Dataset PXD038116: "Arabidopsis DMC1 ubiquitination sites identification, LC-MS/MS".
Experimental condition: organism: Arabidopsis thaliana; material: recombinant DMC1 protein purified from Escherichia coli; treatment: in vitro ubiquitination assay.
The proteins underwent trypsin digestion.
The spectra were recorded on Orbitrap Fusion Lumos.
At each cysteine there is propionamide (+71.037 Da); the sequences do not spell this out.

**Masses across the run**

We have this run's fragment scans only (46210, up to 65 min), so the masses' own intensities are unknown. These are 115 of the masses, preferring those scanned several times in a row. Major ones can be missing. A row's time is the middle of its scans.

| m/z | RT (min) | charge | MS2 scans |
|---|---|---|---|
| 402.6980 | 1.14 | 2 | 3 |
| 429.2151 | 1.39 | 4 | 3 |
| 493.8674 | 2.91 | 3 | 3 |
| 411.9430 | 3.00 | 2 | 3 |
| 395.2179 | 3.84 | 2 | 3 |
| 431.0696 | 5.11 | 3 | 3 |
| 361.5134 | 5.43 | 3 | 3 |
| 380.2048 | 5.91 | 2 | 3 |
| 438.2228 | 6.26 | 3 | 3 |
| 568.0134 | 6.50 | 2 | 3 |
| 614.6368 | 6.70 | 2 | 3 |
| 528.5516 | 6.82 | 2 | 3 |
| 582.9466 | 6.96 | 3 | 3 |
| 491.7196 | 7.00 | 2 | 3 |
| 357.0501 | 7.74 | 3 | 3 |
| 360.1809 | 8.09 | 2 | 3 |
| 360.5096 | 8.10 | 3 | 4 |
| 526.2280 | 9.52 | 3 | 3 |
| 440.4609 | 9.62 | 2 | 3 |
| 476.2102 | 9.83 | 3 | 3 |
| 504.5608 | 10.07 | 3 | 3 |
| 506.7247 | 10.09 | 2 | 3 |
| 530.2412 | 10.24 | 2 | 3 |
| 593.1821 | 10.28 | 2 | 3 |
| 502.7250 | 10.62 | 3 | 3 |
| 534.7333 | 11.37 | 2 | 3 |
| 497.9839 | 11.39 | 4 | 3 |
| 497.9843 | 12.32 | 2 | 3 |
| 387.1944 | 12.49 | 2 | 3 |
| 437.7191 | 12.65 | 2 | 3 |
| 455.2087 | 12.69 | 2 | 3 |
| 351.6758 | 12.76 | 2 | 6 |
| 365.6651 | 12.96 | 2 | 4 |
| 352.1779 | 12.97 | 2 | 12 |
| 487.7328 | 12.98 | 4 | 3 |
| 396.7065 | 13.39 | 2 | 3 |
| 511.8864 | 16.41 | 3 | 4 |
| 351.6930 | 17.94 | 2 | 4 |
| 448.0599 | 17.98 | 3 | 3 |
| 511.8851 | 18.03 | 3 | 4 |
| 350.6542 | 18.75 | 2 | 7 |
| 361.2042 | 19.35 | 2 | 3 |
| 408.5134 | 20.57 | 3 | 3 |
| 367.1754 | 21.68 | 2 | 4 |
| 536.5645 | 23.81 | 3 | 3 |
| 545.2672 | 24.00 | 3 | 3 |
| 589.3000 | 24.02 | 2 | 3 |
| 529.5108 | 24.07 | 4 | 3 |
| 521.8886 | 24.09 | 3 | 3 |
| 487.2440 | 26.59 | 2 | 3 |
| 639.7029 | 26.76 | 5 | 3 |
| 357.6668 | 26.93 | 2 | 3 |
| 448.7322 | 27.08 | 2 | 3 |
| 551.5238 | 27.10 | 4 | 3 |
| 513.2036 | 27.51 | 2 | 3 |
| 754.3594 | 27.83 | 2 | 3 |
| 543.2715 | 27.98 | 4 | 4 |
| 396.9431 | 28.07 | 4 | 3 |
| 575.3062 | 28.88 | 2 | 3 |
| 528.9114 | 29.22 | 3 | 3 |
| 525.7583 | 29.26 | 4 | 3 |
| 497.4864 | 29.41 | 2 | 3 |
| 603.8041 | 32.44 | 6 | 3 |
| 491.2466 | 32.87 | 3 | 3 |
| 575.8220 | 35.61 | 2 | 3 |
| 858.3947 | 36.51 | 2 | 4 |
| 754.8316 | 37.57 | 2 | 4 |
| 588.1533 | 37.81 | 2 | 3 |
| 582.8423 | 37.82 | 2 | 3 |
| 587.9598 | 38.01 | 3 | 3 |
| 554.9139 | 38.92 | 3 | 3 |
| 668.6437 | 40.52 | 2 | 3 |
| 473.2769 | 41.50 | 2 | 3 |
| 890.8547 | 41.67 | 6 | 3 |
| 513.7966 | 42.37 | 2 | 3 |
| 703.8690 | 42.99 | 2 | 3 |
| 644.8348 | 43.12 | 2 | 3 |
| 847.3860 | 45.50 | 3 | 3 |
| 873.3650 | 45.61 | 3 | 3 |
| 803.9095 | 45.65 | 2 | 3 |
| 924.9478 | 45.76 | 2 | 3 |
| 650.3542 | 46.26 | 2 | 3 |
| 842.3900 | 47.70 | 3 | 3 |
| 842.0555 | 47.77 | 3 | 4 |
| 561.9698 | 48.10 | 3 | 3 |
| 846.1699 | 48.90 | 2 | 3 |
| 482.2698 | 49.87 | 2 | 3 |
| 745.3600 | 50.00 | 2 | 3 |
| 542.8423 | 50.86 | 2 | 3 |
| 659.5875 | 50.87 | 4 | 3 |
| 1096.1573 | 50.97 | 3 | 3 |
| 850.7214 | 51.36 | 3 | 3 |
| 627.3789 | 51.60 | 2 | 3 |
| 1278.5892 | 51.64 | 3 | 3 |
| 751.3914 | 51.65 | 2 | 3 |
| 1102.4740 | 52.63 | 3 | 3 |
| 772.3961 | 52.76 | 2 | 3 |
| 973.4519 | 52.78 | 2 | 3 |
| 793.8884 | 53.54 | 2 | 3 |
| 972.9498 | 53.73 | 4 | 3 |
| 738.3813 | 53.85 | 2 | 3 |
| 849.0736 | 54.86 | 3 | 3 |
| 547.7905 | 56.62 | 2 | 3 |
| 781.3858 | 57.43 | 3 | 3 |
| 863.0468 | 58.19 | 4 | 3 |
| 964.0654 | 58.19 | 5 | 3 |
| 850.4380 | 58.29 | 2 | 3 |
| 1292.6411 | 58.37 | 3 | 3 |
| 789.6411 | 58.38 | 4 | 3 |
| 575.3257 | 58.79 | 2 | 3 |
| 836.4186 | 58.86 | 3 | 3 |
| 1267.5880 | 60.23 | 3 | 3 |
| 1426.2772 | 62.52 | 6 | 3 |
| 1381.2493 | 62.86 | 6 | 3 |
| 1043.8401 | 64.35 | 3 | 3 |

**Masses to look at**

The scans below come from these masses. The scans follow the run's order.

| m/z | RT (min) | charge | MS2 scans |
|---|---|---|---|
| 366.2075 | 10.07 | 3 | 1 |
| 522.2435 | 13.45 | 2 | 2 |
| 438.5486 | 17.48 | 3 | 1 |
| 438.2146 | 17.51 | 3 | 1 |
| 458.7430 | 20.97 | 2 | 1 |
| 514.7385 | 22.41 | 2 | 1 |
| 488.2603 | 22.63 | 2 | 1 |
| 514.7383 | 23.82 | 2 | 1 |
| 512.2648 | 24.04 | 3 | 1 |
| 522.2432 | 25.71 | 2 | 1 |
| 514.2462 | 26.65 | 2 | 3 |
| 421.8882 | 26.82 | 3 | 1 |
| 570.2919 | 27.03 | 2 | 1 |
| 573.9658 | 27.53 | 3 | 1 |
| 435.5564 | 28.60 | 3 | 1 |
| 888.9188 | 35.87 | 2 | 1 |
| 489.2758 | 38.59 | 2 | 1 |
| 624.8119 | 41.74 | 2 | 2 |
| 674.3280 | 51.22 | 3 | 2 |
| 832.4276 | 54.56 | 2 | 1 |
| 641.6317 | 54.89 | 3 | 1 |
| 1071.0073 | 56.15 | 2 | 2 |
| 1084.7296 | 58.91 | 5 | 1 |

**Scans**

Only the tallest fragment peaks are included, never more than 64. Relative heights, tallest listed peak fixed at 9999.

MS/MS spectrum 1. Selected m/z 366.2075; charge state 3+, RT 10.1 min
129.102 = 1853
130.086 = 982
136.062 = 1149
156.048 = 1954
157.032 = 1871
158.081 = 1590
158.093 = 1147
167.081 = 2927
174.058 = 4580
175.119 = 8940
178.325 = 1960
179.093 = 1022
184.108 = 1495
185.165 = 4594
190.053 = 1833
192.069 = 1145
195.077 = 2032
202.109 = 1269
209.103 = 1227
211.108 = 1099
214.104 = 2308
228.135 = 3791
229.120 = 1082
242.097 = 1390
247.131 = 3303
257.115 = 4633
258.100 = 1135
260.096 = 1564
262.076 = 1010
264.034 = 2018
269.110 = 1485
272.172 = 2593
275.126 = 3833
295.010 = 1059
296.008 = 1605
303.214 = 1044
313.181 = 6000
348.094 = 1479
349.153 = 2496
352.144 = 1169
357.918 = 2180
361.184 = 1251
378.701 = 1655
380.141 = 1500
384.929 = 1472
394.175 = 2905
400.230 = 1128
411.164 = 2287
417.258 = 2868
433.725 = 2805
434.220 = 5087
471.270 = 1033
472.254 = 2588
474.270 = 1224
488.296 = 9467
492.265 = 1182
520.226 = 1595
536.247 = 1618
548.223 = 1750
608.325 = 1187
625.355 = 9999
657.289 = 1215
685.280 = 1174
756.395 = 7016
Hits:
1. IVQMHANKR (high, 99%)
Peak annotations:
158.093  y1-NH3+
175.119  y1+
185.165  a2+
209.103  int HA
228.135  int VQ
303.214  y2+
313.181  y5++
378.701  y6++
400.230  y3-NH3+
417.258  y3+
434.220  y7-NH3++
471.270  y4-NH3+
488.296  y4+
492.265  y8++
608.325  y5-NH3+
625.355  y5+
756.395  y6+

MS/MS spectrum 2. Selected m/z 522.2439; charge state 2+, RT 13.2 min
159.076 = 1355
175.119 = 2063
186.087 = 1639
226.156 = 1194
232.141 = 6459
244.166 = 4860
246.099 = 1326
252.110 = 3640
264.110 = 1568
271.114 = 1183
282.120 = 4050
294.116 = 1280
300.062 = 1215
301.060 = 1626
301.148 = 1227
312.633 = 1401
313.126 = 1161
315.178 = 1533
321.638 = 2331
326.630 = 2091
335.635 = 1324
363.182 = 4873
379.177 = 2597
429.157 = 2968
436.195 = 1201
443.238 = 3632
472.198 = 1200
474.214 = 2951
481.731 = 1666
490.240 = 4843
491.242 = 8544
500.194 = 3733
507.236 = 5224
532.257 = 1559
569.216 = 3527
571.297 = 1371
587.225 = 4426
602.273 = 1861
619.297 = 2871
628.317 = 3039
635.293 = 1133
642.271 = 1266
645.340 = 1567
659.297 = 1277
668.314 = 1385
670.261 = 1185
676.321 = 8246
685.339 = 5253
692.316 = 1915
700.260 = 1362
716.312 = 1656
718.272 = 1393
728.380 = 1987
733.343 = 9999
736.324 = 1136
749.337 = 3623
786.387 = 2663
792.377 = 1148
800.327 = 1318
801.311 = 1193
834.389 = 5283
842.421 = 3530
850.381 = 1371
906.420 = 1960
Hits:
1. HNM[Oxidation]LGGCPK (fairly high, 90%)
Peak annotations:
226.156  y2-H2O+
244.166  y2+
252.110  b2+
490.240  prec-CH4SO++
532.257  y5+
628.317  y6-NH3+
645.340  y6+
728.380  y7-CH4SO+
736.324  b7-CH4SO+
792.377  y7+
800.327  b7+
842.421  y8-CH4SO+
906.420  y8+

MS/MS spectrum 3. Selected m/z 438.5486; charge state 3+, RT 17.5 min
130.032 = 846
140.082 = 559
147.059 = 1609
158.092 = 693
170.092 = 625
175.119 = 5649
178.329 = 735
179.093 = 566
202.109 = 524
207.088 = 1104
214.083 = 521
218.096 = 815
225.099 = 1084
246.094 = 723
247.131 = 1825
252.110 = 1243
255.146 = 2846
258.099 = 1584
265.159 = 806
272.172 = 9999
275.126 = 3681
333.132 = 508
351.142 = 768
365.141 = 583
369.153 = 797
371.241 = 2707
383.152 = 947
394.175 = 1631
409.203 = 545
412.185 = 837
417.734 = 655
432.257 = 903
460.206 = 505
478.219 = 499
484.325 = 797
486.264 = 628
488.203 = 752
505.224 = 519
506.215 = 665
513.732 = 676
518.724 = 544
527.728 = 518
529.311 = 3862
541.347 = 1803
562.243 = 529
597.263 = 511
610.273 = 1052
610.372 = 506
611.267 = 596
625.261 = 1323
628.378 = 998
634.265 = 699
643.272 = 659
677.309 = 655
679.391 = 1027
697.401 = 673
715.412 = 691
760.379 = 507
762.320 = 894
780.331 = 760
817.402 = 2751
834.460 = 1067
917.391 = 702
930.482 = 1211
Hits:
1. HNMLGGCPKER selected as M+1 (high, 99%)
Peak annotations:
158.092  y1-NH3+
175.119  y1+
252.110  b2+
265.159  y4++
365.141  b3-H2O+
383.152  b3+
409.203  y7++
432.257  y3+
478.219  b4-H2O+
529.311  y4+
610.273  b6+
760.379  y6+
817.402  y7+
930.482  y8+

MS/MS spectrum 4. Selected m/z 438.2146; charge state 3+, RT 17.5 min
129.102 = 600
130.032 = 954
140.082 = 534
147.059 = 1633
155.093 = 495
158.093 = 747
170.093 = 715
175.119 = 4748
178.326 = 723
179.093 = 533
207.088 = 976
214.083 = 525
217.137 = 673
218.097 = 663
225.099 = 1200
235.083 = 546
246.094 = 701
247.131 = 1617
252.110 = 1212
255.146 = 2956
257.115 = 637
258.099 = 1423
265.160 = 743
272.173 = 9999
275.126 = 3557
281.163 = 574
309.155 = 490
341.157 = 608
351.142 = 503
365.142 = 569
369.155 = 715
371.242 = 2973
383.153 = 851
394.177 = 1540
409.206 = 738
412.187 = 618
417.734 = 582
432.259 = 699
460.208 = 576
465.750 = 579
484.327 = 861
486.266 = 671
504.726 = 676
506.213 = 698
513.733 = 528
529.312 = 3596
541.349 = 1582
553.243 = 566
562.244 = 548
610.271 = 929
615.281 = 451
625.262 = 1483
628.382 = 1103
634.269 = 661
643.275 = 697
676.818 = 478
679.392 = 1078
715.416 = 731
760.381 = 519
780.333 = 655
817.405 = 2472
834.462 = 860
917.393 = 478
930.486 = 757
Hits:
1. HNMLGGCPKER (high, 99%)
Peak annotations:
158.093  y1-NH3+
175.119  y1+
235.083  b2-NH3+
252.110  b2+
265.160  y4++
365.142  b3-H2O+
383.153  b3+
409.206  y7++
432.259  y3+
465.750  y8++
529.312  y4+
760.381  y6+
817.405  y7+
930.486  y8+

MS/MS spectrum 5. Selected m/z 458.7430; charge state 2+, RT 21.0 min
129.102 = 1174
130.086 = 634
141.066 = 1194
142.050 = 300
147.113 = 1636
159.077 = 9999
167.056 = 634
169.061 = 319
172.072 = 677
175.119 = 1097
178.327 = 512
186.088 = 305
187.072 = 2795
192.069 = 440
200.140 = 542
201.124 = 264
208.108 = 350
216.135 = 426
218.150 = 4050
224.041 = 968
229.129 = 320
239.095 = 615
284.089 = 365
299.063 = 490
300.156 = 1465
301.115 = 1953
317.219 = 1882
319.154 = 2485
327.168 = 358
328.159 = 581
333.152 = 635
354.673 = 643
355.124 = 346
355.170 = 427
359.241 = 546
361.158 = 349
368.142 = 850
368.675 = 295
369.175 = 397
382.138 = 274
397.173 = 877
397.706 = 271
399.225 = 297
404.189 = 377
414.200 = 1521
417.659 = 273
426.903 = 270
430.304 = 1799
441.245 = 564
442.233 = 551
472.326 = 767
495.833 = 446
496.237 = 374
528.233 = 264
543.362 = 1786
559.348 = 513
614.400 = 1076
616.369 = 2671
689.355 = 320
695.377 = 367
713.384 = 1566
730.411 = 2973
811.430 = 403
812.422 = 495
Hits:
1. DANGELVAK (high, 99%)
Peak annotations:
129.102  y1-H2O+
130.086  y1-NH3+
147.113  y1+
159.077  a2+
169.061  b2-H2O+
172.072  int NG
186.088  int AN
187.072  b2+
200.140  y2-H2O+
201.124  y2-NH3+
218.150  y2+
284.089  b3-NH3+
300.156  int GEL
301.115  b3+
317.219  y3+
399.225  int GELV
414.200  int NGEL
430.304  y4+
559.348  y5+
616.369  y6+
713.384  y7-NH3+
730.411  y7+

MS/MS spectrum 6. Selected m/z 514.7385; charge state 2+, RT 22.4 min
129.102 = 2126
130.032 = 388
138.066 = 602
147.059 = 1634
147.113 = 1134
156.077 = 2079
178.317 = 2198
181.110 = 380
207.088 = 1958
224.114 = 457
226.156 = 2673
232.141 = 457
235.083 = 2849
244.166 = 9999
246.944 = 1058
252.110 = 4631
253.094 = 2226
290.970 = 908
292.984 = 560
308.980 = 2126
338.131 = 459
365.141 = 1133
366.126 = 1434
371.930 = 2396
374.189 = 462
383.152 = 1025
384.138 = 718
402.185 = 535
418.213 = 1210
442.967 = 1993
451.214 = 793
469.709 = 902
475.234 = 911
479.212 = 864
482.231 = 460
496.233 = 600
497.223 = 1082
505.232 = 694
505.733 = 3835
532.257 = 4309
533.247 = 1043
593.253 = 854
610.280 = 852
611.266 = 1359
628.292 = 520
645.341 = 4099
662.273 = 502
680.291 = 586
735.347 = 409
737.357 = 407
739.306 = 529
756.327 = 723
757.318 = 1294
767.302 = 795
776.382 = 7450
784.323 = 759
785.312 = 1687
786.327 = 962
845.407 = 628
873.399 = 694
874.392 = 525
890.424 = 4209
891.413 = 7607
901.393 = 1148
Against scan 2, the neutral mass is about 15.01 Da lighter. The peaks in common include scan 2's y2+, y5+ and y6+. Moved by the same mass: scan 2's b7+ to 785.312, y8+ to 891.413.
Hits:
1. HN[Deamidated]MLGGCPK (high, 98%)
Peak annotations:
129.102  y1-H2O+
147.113  y1+
226.156  y2-H2O+
235.083  b2-H2O+
244.166  y2+
253.094  b2+
366.126  b3-H2O+
384.138  b3+
402.185  int LGGC
418.213  y3+
475.234  y4+
479.212  b4-H2O+
497.223  b4+
505.733  prec-H2O++
532.257  y5+
593.253  b6-H2O+
611.266  b6+
645.341  y6+
757.318  a7+
767.302  b7-H2O+
776.382  y7+
785.312  b7+
874.392  y8-NH3+
891.413  y8+

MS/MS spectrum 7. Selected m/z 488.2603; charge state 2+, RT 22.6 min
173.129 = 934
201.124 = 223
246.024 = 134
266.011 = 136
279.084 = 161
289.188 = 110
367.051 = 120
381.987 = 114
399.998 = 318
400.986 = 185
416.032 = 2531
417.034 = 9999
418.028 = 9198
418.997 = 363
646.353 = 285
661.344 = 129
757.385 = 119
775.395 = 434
Hits:
1. SLESAAQAAK (fairly high, 90%)
Peak annotations:
173.129  a2+
201.124  b2+
289.188  y3+
646.353  y7+
757.385  y8-H2O+
775.395  y8+

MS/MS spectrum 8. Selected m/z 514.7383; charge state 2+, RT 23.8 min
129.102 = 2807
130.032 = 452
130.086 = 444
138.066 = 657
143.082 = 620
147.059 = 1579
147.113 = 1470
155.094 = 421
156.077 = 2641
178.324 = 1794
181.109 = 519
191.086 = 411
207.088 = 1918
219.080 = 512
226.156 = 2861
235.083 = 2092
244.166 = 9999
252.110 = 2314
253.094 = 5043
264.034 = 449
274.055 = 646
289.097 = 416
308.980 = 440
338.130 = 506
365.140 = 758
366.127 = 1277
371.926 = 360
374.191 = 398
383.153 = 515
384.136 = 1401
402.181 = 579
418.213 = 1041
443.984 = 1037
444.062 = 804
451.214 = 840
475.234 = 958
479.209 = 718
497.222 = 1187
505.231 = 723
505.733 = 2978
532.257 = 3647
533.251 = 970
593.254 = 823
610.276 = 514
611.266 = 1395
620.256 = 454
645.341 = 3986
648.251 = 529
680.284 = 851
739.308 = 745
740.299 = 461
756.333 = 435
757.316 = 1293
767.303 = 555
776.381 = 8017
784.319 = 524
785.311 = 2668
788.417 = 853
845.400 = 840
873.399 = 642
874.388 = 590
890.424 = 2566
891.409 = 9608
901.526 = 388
Same precursor as scan 6. The peaks in common include scan 6's y1+, y2+, y3+, y4+, y5+, y6+, y7+ and y8+.
Hits:
1. HN[Deamidated]MLGGCPK (high, 99%)
Peak annotations:
129.102  y1-H2O+
130.086  y1-NH3+
147.113  y1+
226.156  y2-H2O+
235.083  b2-H2O+
244.166  y2+
253.094  b2+
289.097  int GGC
366.127  b3-H2O+
384.136  b3+
402.181  int LGGC
418.213  y3+
475.234  y4+
479.209  b4-H2O+
497.222  b4+
505.733  prec-H2O++
532.257  y5+
593.254  b6-H2O+
611.266  b6+
645.341  y6+
757.316  a7+
767.303  b7-H2O+
776.381  y7+
785.311  b7+
874.388  y8-NH3+
891.409  y8+

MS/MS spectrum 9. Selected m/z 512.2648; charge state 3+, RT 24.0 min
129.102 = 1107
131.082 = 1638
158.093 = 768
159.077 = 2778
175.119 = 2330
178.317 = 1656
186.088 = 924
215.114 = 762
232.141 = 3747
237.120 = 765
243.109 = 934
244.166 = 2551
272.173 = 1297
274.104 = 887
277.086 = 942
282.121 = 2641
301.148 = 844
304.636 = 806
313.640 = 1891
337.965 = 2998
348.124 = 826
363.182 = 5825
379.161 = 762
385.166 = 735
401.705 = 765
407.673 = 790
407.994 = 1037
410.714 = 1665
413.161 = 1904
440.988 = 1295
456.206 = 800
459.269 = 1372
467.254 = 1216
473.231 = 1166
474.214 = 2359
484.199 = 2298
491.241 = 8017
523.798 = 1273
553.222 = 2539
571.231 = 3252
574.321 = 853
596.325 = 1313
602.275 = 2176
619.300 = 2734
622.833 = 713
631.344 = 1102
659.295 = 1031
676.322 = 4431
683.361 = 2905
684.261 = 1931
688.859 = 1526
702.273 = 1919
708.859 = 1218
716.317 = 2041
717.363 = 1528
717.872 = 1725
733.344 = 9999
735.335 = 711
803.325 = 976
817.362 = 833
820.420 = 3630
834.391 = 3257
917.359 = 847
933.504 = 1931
Hits:
1. TGDNTLIHSHGINR (high, 99%)
Peak annotations:
131.082  a2+
158.093  y1-NH3+
159.077  b2+
175.119  y1+
274.104  b3+
282.121  int SHG
401.705  y7-H2O++
410.714  y7++
459.269  y4+
467.254  y8++
523.798  y9++
574.321  y10++
596.325  y5+
602.275  b6+
622.833  y11-NH3++
631.344  y11++
683.361  y6+
688.859  y12++
708.859  y13-NH3++
717.363  y13++
717.872  y13++ M+1
820.420  y7+
933.504  y8+

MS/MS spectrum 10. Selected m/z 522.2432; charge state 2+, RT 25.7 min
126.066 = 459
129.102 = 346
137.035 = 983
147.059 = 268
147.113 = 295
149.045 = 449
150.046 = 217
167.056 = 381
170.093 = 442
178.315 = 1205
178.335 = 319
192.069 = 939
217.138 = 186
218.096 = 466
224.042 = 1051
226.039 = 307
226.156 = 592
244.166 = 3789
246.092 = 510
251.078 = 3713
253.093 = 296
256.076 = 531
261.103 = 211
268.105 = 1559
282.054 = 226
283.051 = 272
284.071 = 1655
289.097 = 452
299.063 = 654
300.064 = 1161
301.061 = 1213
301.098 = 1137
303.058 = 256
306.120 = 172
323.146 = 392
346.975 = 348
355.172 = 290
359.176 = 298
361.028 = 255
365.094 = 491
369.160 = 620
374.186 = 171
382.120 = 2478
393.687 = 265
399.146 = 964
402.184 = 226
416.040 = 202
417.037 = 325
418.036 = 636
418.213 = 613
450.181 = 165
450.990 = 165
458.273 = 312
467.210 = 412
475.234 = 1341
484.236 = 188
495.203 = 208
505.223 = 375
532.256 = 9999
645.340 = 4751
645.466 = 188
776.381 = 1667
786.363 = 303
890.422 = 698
Same precursor as scan 2, but 13 min later. A modification may sit on another residue here, which would move the fragments between the two sites. Recurring here: scan 2's y2+, y5+ and y6+.
Hits:
1. H[Oxidation]NMLGGCPK (high, 99%)
Peak annotations:
126.066  a1+
129.102  y1-H2O+
147.113  y1+
218.096  int NM-CO
226.156  y2-H2O+
244.166  y2+
246.092  int NM
251.078  b2-NH3+
268.105  b2+
289.097  int GGC
359.176  int NML
382.120  b3-NH3+
399.146  b3+
402.184  int LGGC
418.213  y3+
475.234  y4+
495.203  b4-NH3+
532.256  y5+
645.340  y6+
776.381  y7+
890.422  y8+

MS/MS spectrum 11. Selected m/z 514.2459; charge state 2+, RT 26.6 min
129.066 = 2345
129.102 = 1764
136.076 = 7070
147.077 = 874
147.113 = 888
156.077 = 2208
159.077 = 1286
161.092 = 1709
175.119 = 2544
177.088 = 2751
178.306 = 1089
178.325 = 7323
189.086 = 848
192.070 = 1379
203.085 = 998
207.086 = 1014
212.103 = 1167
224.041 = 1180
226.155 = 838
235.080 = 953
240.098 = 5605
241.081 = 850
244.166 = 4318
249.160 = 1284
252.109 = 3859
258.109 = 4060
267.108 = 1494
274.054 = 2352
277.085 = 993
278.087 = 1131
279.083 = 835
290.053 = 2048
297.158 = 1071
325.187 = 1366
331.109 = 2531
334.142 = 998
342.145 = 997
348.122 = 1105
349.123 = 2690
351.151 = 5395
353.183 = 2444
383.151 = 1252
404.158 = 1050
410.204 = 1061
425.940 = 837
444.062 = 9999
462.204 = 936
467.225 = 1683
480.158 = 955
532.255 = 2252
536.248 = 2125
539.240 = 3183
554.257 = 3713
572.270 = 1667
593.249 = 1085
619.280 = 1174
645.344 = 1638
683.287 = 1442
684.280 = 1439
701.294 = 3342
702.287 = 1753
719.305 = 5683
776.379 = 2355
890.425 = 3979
Compared with scan 8, this peptide measures about 0.98 Da lighter. Shared peaks include that scan's y1+, y2+, y5+, y6+ and y7+. Shifted by that mass: scan 8's b2+ to 252.109, b3+ to 383.151, y8+ to 890.425.
Hits:
1. HNMLGGCPK (high, 99%)
Peak annotations:
129.102  y1-H2O+
147.113  y1+
226.155  y2-H2O+
235.080  b2-NH3+
244.166  y2+
252.109  b2+
383.151  b3+
532.255  y5+
593.249  b6-NH3+
645.344  y6+
776.379  y7+
890.425  y8+

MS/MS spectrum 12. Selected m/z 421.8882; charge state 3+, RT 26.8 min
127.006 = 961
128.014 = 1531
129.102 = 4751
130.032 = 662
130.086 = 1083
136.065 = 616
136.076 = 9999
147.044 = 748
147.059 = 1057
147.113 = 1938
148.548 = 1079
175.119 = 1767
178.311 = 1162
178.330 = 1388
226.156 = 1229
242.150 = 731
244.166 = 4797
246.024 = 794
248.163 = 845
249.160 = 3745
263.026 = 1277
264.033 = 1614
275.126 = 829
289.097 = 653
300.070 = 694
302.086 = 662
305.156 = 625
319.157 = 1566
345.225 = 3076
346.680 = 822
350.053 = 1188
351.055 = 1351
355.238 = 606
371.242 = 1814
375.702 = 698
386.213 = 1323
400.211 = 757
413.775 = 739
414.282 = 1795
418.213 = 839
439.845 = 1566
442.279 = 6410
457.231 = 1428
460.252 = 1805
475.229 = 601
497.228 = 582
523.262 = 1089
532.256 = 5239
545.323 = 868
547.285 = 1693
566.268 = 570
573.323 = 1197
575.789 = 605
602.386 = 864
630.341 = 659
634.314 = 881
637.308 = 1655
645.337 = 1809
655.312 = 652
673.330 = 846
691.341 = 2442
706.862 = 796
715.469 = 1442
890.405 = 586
Hits:
1. RTIAMGSSDGLR (high, 99%)
Peak annotations:
175.119  y1+
345.225  y3+
371.242  b3+
414.282  a4+
442.279  b4+
460.252  y4+
545.323  a5+
547.285  y5+
573.323  b5+
630.341  b6+
634.314  y6+
673.330  y7-H2O+
691.341  y7+

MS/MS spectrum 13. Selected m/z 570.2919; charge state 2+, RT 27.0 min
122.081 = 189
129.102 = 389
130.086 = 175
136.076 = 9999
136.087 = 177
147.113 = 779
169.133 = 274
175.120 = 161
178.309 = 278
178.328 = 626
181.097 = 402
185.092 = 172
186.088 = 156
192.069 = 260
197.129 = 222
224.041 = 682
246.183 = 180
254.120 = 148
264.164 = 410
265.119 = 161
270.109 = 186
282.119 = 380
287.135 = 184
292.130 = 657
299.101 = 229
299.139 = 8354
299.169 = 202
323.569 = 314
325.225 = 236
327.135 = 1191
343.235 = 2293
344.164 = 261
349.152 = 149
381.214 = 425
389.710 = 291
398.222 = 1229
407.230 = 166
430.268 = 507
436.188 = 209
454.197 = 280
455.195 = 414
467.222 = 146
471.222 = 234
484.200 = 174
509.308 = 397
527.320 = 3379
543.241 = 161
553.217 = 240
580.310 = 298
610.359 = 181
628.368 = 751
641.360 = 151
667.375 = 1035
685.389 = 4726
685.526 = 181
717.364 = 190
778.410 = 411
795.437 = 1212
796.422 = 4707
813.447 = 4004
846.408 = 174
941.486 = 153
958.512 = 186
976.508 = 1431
Hits:
1. YYQGTPSPVK (high, 99%)
Peak annotations:
129.102  y1-H2O+
130.086  y1-NH3+
136.076  immonium Y
147.113  y1+
169.133  int PV-CO
185.092  int PS
186.088  int QG
197.129  int PV
246.183  y2+
264.164  y5++
287.135  int QGT
292.130  int YQ
299.139  a2+
325.225  y3-H2O+
327.135  b2+
343.235  y3+
349.152  int YQG
381.214  int PSPV
398.222  y8-H2O++
407.230  y8++
430.268  y4+
455.195  b3+
509.308  y5-H2O+
527.320  y5+
610.359  y6-H2O+
628.368  y6+
667.375  y7-H2O+
685.389  y7+
795.437  y8-H2O+
796.422  y8-NH3+
813.447  y8+
958.512  y9-H2O+
976.508  y9+

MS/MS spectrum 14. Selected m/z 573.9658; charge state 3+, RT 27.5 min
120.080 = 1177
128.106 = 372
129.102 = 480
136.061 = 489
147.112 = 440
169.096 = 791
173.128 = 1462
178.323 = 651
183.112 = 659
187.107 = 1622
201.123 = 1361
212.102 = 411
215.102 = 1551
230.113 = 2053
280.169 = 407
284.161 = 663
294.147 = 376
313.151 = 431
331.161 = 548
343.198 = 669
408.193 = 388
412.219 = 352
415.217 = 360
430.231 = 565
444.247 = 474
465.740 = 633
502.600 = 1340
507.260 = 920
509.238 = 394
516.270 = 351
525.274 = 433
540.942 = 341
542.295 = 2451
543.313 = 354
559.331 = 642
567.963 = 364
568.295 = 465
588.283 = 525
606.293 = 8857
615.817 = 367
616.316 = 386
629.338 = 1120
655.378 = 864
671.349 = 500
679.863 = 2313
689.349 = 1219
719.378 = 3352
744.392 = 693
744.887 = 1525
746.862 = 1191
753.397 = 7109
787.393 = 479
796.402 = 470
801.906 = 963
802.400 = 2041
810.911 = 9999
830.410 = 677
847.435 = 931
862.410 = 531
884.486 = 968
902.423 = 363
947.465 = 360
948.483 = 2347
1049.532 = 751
Hits:
1. VDFTGRGELADRQQK (high, 99%)
Peak annotations:
120.080  immonium F
129.102  y1-H2O+
147.112  y1+
187.107  a2+
215.102  b2+
280.169  y4++
502.600  y13+++
540.942  y14+++
559.331  y4+
567.963  prec-H2O+++
568.295  prec-NH3+++
629.338  y11++
671.349  y12-NH3++
679.863  y12++
744.392  y13-H2O++
744.887  y13-NH3++
753.397  y13++
787.393  b14++
801.906  y14-H2O++
802.400  y14-NH3++
810.911  y14++
862.410  b8+

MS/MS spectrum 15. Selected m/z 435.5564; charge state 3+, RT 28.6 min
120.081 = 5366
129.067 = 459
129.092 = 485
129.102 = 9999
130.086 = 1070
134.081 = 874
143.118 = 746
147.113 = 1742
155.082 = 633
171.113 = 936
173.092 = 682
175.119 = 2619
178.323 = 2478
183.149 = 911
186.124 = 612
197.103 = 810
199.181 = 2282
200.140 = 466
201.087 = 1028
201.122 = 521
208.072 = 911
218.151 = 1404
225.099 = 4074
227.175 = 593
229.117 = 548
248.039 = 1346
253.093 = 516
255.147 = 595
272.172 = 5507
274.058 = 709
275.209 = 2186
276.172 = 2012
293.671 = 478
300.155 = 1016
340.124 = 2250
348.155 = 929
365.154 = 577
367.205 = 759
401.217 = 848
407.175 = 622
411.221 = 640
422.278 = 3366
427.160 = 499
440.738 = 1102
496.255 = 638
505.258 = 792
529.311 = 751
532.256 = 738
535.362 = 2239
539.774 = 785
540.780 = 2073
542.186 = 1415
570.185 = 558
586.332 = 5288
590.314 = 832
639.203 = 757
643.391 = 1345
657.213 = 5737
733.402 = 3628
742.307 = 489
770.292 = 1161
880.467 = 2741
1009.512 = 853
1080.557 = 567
Hits:
1. SHDSDDLLFKK (high, 99%)
Peak annotations:
120.081  immonium F
129.102  y1-H2O+
130.086  y1-NH3+
147.113  y1+
197.103  a2+
225.099  b2+
275.209  y2+
340.124  b3+
422.278  y3+
427.160  b4+
535.362  y4+
540.780  y9++
542.186  b5+
639.203  b6-H2O+
657.213  b6+
742.307  a7+
770.292  b7+
1080.557  y9+

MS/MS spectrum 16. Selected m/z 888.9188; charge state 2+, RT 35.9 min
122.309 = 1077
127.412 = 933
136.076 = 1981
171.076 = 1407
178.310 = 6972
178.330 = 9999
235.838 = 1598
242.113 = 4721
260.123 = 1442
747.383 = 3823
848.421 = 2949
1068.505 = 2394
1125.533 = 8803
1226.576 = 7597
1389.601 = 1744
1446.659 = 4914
Hits:
1. STAAGYTGGYTPNPTYR (fairly high, 90%)
Peak annotations:
136.076  immonium Y
171.076  b2-H2O+
242.113  b3-H2O+
260.123  b3+
747.383  y6+
848.421  y7+
1068.505  y9+
1125.533  y10+
1226.576  y11+
1446.659  y13+

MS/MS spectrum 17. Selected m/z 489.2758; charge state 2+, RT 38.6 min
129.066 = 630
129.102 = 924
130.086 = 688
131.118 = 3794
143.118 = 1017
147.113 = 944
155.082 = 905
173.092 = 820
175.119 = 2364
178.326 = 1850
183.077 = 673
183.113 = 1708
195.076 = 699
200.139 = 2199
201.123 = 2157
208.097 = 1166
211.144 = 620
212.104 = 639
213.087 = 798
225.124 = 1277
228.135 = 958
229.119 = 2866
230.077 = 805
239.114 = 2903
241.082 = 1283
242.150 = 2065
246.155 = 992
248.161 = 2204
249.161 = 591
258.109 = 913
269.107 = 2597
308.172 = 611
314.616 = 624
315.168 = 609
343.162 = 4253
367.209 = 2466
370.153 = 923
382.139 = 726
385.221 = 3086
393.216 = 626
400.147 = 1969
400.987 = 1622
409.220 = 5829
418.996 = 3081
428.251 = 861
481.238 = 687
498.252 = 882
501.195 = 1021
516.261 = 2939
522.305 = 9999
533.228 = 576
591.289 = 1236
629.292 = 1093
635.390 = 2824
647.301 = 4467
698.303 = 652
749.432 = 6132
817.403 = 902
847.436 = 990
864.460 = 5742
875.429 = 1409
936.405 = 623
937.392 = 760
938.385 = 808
Hits:
1. LDNIIYAR (high, 99%)
Peak annotations:
175.119  y1+
201.123  a2+
229.119  b2+
246.155  y2+
315.168  a3+
343.162  b3+
409.220  y3+
522.305  y4+
635.390  y5+
749.432  y6+
847.436  y7-NH3+
864.460  y7+

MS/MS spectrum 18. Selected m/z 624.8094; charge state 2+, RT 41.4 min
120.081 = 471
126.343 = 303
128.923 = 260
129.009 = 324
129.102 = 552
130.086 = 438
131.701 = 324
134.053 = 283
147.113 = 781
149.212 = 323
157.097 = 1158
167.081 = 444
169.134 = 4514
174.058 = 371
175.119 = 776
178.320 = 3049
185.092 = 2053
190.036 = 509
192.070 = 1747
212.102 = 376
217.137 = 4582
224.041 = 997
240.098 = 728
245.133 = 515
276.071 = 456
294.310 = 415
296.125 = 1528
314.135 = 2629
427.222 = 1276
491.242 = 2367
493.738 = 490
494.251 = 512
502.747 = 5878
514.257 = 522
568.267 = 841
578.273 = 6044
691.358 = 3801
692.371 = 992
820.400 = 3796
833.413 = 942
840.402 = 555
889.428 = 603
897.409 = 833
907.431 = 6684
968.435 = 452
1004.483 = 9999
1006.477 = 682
Hits:
1. LMPSELSGGMAR (high, 99%)
Peak annotations:
157.097  int PS-CO
167.081  int PS-H2O
175.119  y1+
185.092  int PS
217.137  a2+
245.133  b2+
296.125  int PSE-H2O
314.135  int PSE
427.222  int PSEL
491.242  y5+
493.738  y10-H2O++
502.747  y10++
568.267  y11++
578.273  y6+
691.358  y7+
820.400  y8+
889.428  y9-H2O+
907.431  y9+
1004.483  y10+

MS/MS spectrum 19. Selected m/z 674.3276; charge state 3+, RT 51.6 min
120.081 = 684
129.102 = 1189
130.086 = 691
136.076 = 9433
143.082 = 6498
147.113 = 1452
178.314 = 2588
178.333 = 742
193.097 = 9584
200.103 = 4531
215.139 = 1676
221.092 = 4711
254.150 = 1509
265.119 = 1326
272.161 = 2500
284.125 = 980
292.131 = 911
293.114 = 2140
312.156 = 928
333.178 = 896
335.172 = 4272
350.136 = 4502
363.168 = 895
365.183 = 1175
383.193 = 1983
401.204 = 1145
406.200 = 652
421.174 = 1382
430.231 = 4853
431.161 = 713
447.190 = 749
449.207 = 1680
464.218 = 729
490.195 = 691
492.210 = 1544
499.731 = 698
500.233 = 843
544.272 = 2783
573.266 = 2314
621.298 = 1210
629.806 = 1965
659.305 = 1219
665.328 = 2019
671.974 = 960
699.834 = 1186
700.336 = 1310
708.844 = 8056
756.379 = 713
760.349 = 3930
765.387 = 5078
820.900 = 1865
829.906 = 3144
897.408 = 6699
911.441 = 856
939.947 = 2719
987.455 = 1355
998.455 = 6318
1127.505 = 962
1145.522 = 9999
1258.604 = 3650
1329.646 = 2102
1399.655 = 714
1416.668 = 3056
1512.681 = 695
Hits:
1. AAGYEISAIFTHTDNPGEK (high, 99%)
Peak annotations:
120.081  immonium F
129.102  y1-H2O+
130.086  y1-NH3+
136.076  immonium Y
143.082  b2+
147.113  y1+
193.097  int GY-CO
200.103  b3+
221.092  int GY
254.150  int ISA-H2O
265.119  int YE-CO
272.161  int ISA
284.125  int PGE
292.131  int AGY
293.114  int YE
333.178  y3+
335.172  a4+
350.136  int GYE
363.168  b4+
401.204  int EISA
406.200  int YEI
421.174  int AGYE
430.231  y4+
449.207  y8++
464.218  a5+
492.210  b5+
499.731  y9++
500.233  y9++ M+1
544.272  y5+
573.266  y10++
621.298  y11-NH3++
629.806  y11++
659.305  y6+
665.328  y12++
699.834  y13-H2O++
700.336  y13-NH3++
708.844  y13++
756.379  y14-H2O++
760.349  y7+
765.387  y14++
820.900  y15-H2O++
829.906  y15++
897.408  y8+
911.441  y16++
939.947  y17++
998.455  y9+
1127.505  y10-H2O+
1145.522  y10+
1258.604  y11+
1329.646  y12+
1399.655  y13-NH3+
1416.668  y13+

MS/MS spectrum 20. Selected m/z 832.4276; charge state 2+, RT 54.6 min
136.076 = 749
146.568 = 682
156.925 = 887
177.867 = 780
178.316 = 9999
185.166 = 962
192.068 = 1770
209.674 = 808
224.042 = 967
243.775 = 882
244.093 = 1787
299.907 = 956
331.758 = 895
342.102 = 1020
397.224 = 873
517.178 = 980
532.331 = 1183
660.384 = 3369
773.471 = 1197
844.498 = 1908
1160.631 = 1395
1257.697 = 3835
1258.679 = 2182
Hits:
1. ENYPTSQAIGAPLFR (high, 99%)
Peak annotations:
136.076  immonium Y
244.093  b2+
532.331  y4+
660.384  y6+
773.471  y7+
844.498  y8+
1160.631  y11+
1257.697  y12+

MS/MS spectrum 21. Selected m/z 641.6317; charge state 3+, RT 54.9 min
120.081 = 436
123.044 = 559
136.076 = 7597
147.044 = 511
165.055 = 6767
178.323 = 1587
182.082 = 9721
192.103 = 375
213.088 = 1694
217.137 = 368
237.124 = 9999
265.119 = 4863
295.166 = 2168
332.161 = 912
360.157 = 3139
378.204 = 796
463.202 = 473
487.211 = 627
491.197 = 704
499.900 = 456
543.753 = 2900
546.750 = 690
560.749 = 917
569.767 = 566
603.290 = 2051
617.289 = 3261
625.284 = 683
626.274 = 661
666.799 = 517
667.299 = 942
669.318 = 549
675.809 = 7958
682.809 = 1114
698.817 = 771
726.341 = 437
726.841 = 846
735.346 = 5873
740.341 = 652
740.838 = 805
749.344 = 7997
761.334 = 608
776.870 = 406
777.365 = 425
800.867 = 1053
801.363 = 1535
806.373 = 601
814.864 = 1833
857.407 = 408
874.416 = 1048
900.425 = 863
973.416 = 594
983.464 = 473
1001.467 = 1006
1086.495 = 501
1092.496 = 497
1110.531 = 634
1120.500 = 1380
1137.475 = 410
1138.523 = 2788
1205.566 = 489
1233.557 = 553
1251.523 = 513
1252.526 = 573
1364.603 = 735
Hits:
1. TYLNGDHVTHPDFMLY (high, 99%)
Peak annotations:
120.081  immonium F
136.076  immonium Y
182.082  y1+
213.088  int PD
237.124  a2+
265.119  b2+
295.166  y2+
360.157  int PDF
378.204  b3+
491.197  int PDFM
569.767  b10++
666.799  b12-H2O++
667.299  b12-NH3++
675.809  b12++
740.341  b13-H2O++
740.838  b13-NH3++
749.344  b13++
801.363  b7+
814.864  b14++
900.425  b8+
983.464  b9-H2O+
1001.467  b9+
1110.531  a10+
1138.523  b10+

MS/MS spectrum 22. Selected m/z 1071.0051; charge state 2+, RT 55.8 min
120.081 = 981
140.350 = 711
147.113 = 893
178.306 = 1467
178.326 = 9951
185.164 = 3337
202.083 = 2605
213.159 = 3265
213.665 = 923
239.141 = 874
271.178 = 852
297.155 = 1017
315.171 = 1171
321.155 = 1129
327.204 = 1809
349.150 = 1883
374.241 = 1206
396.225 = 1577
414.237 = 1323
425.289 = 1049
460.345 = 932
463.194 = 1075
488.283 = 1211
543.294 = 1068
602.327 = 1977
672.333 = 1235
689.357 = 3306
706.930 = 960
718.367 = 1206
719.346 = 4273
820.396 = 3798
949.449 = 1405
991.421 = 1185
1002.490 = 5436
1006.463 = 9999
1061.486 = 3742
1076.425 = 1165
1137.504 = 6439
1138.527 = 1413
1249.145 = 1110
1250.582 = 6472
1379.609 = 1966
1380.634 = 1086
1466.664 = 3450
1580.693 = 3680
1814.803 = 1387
Hits:
1. VINSFNSELMGEMSNNNIK (high, 99%)
Peak annotations:
120.081  immonium F
147.113  y1+
185.164  a2+
202.083  int NS
213.159  b2+
327.204  b3+
349.150  int NSF
374.241  y3+
396.225  b4-H2O+
414.237  b4+
463.194  int NSFN
488.283  y4+
543.294  b5-H2O+
602.327  y5+
672.333  y6-NH3+
689.357  y6+
820.396  y7+
949.449  y8+
1006.463  y9+
1137.504  y10+
1250.582  y11+
1466.664  y13+
1580.693  y14+
1814.803  y16+

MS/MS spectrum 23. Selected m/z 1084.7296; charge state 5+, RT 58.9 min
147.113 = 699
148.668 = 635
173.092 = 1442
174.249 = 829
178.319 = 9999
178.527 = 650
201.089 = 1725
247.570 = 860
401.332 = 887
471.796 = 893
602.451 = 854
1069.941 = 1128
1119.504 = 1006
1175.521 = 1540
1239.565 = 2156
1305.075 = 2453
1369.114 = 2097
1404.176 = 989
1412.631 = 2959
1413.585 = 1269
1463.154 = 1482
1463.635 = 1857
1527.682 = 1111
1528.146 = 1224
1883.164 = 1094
Hits: none found

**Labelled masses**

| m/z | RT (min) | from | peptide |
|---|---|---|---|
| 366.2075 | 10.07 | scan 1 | IVQMHANKR |
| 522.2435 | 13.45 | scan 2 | HNM[Oxidation]LGGCPK |
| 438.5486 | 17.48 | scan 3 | HNMLGGCPKER selected as M+1 |
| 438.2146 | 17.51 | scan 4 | HNMLGGCPKER |
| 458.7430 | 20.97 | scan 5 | DANGELVAK |
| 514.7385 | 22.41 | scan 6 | HN[Deamidated]MLGGCPK |
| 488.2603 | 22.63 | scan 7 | SLESAAQAAK |
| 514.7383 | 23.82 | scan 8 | HN[Deamidated]MLGGCPK |
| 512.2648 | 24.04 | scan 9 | TGDNTLIHSHGINR |
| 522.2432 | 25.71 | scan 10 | H[Oxidation]NMLGGCPK |
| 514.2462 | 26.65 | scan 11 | HNMLGGCPK |
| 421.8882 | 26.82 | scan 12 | RTIAMGSSDGLR |
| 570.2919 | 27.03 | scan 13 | YYQGTPSPVK |
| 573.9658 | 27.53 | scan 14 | VDFTGRGELADRQQK |
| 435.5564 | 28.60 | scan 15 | SHDSDDLLFKK |
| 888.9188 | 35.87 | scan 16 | STAAGYTGGYTPNPTYR |
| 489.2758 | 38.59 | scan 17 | LDNIIYAR |
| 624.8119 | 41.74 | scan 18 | LMPSELSGGMAR |
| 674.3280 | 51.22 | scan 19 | AAGYEISAIFTHTDNPGEK |
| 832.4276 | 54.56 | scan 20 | ENYPTSQAIGAPLFR |
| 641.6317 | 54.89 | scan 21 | TYLNGDHVTHPDFMLY |
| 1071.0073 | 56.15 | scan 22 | VINSFNSELMGEMSNNNIK |
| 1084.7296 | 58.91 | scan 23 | unknown |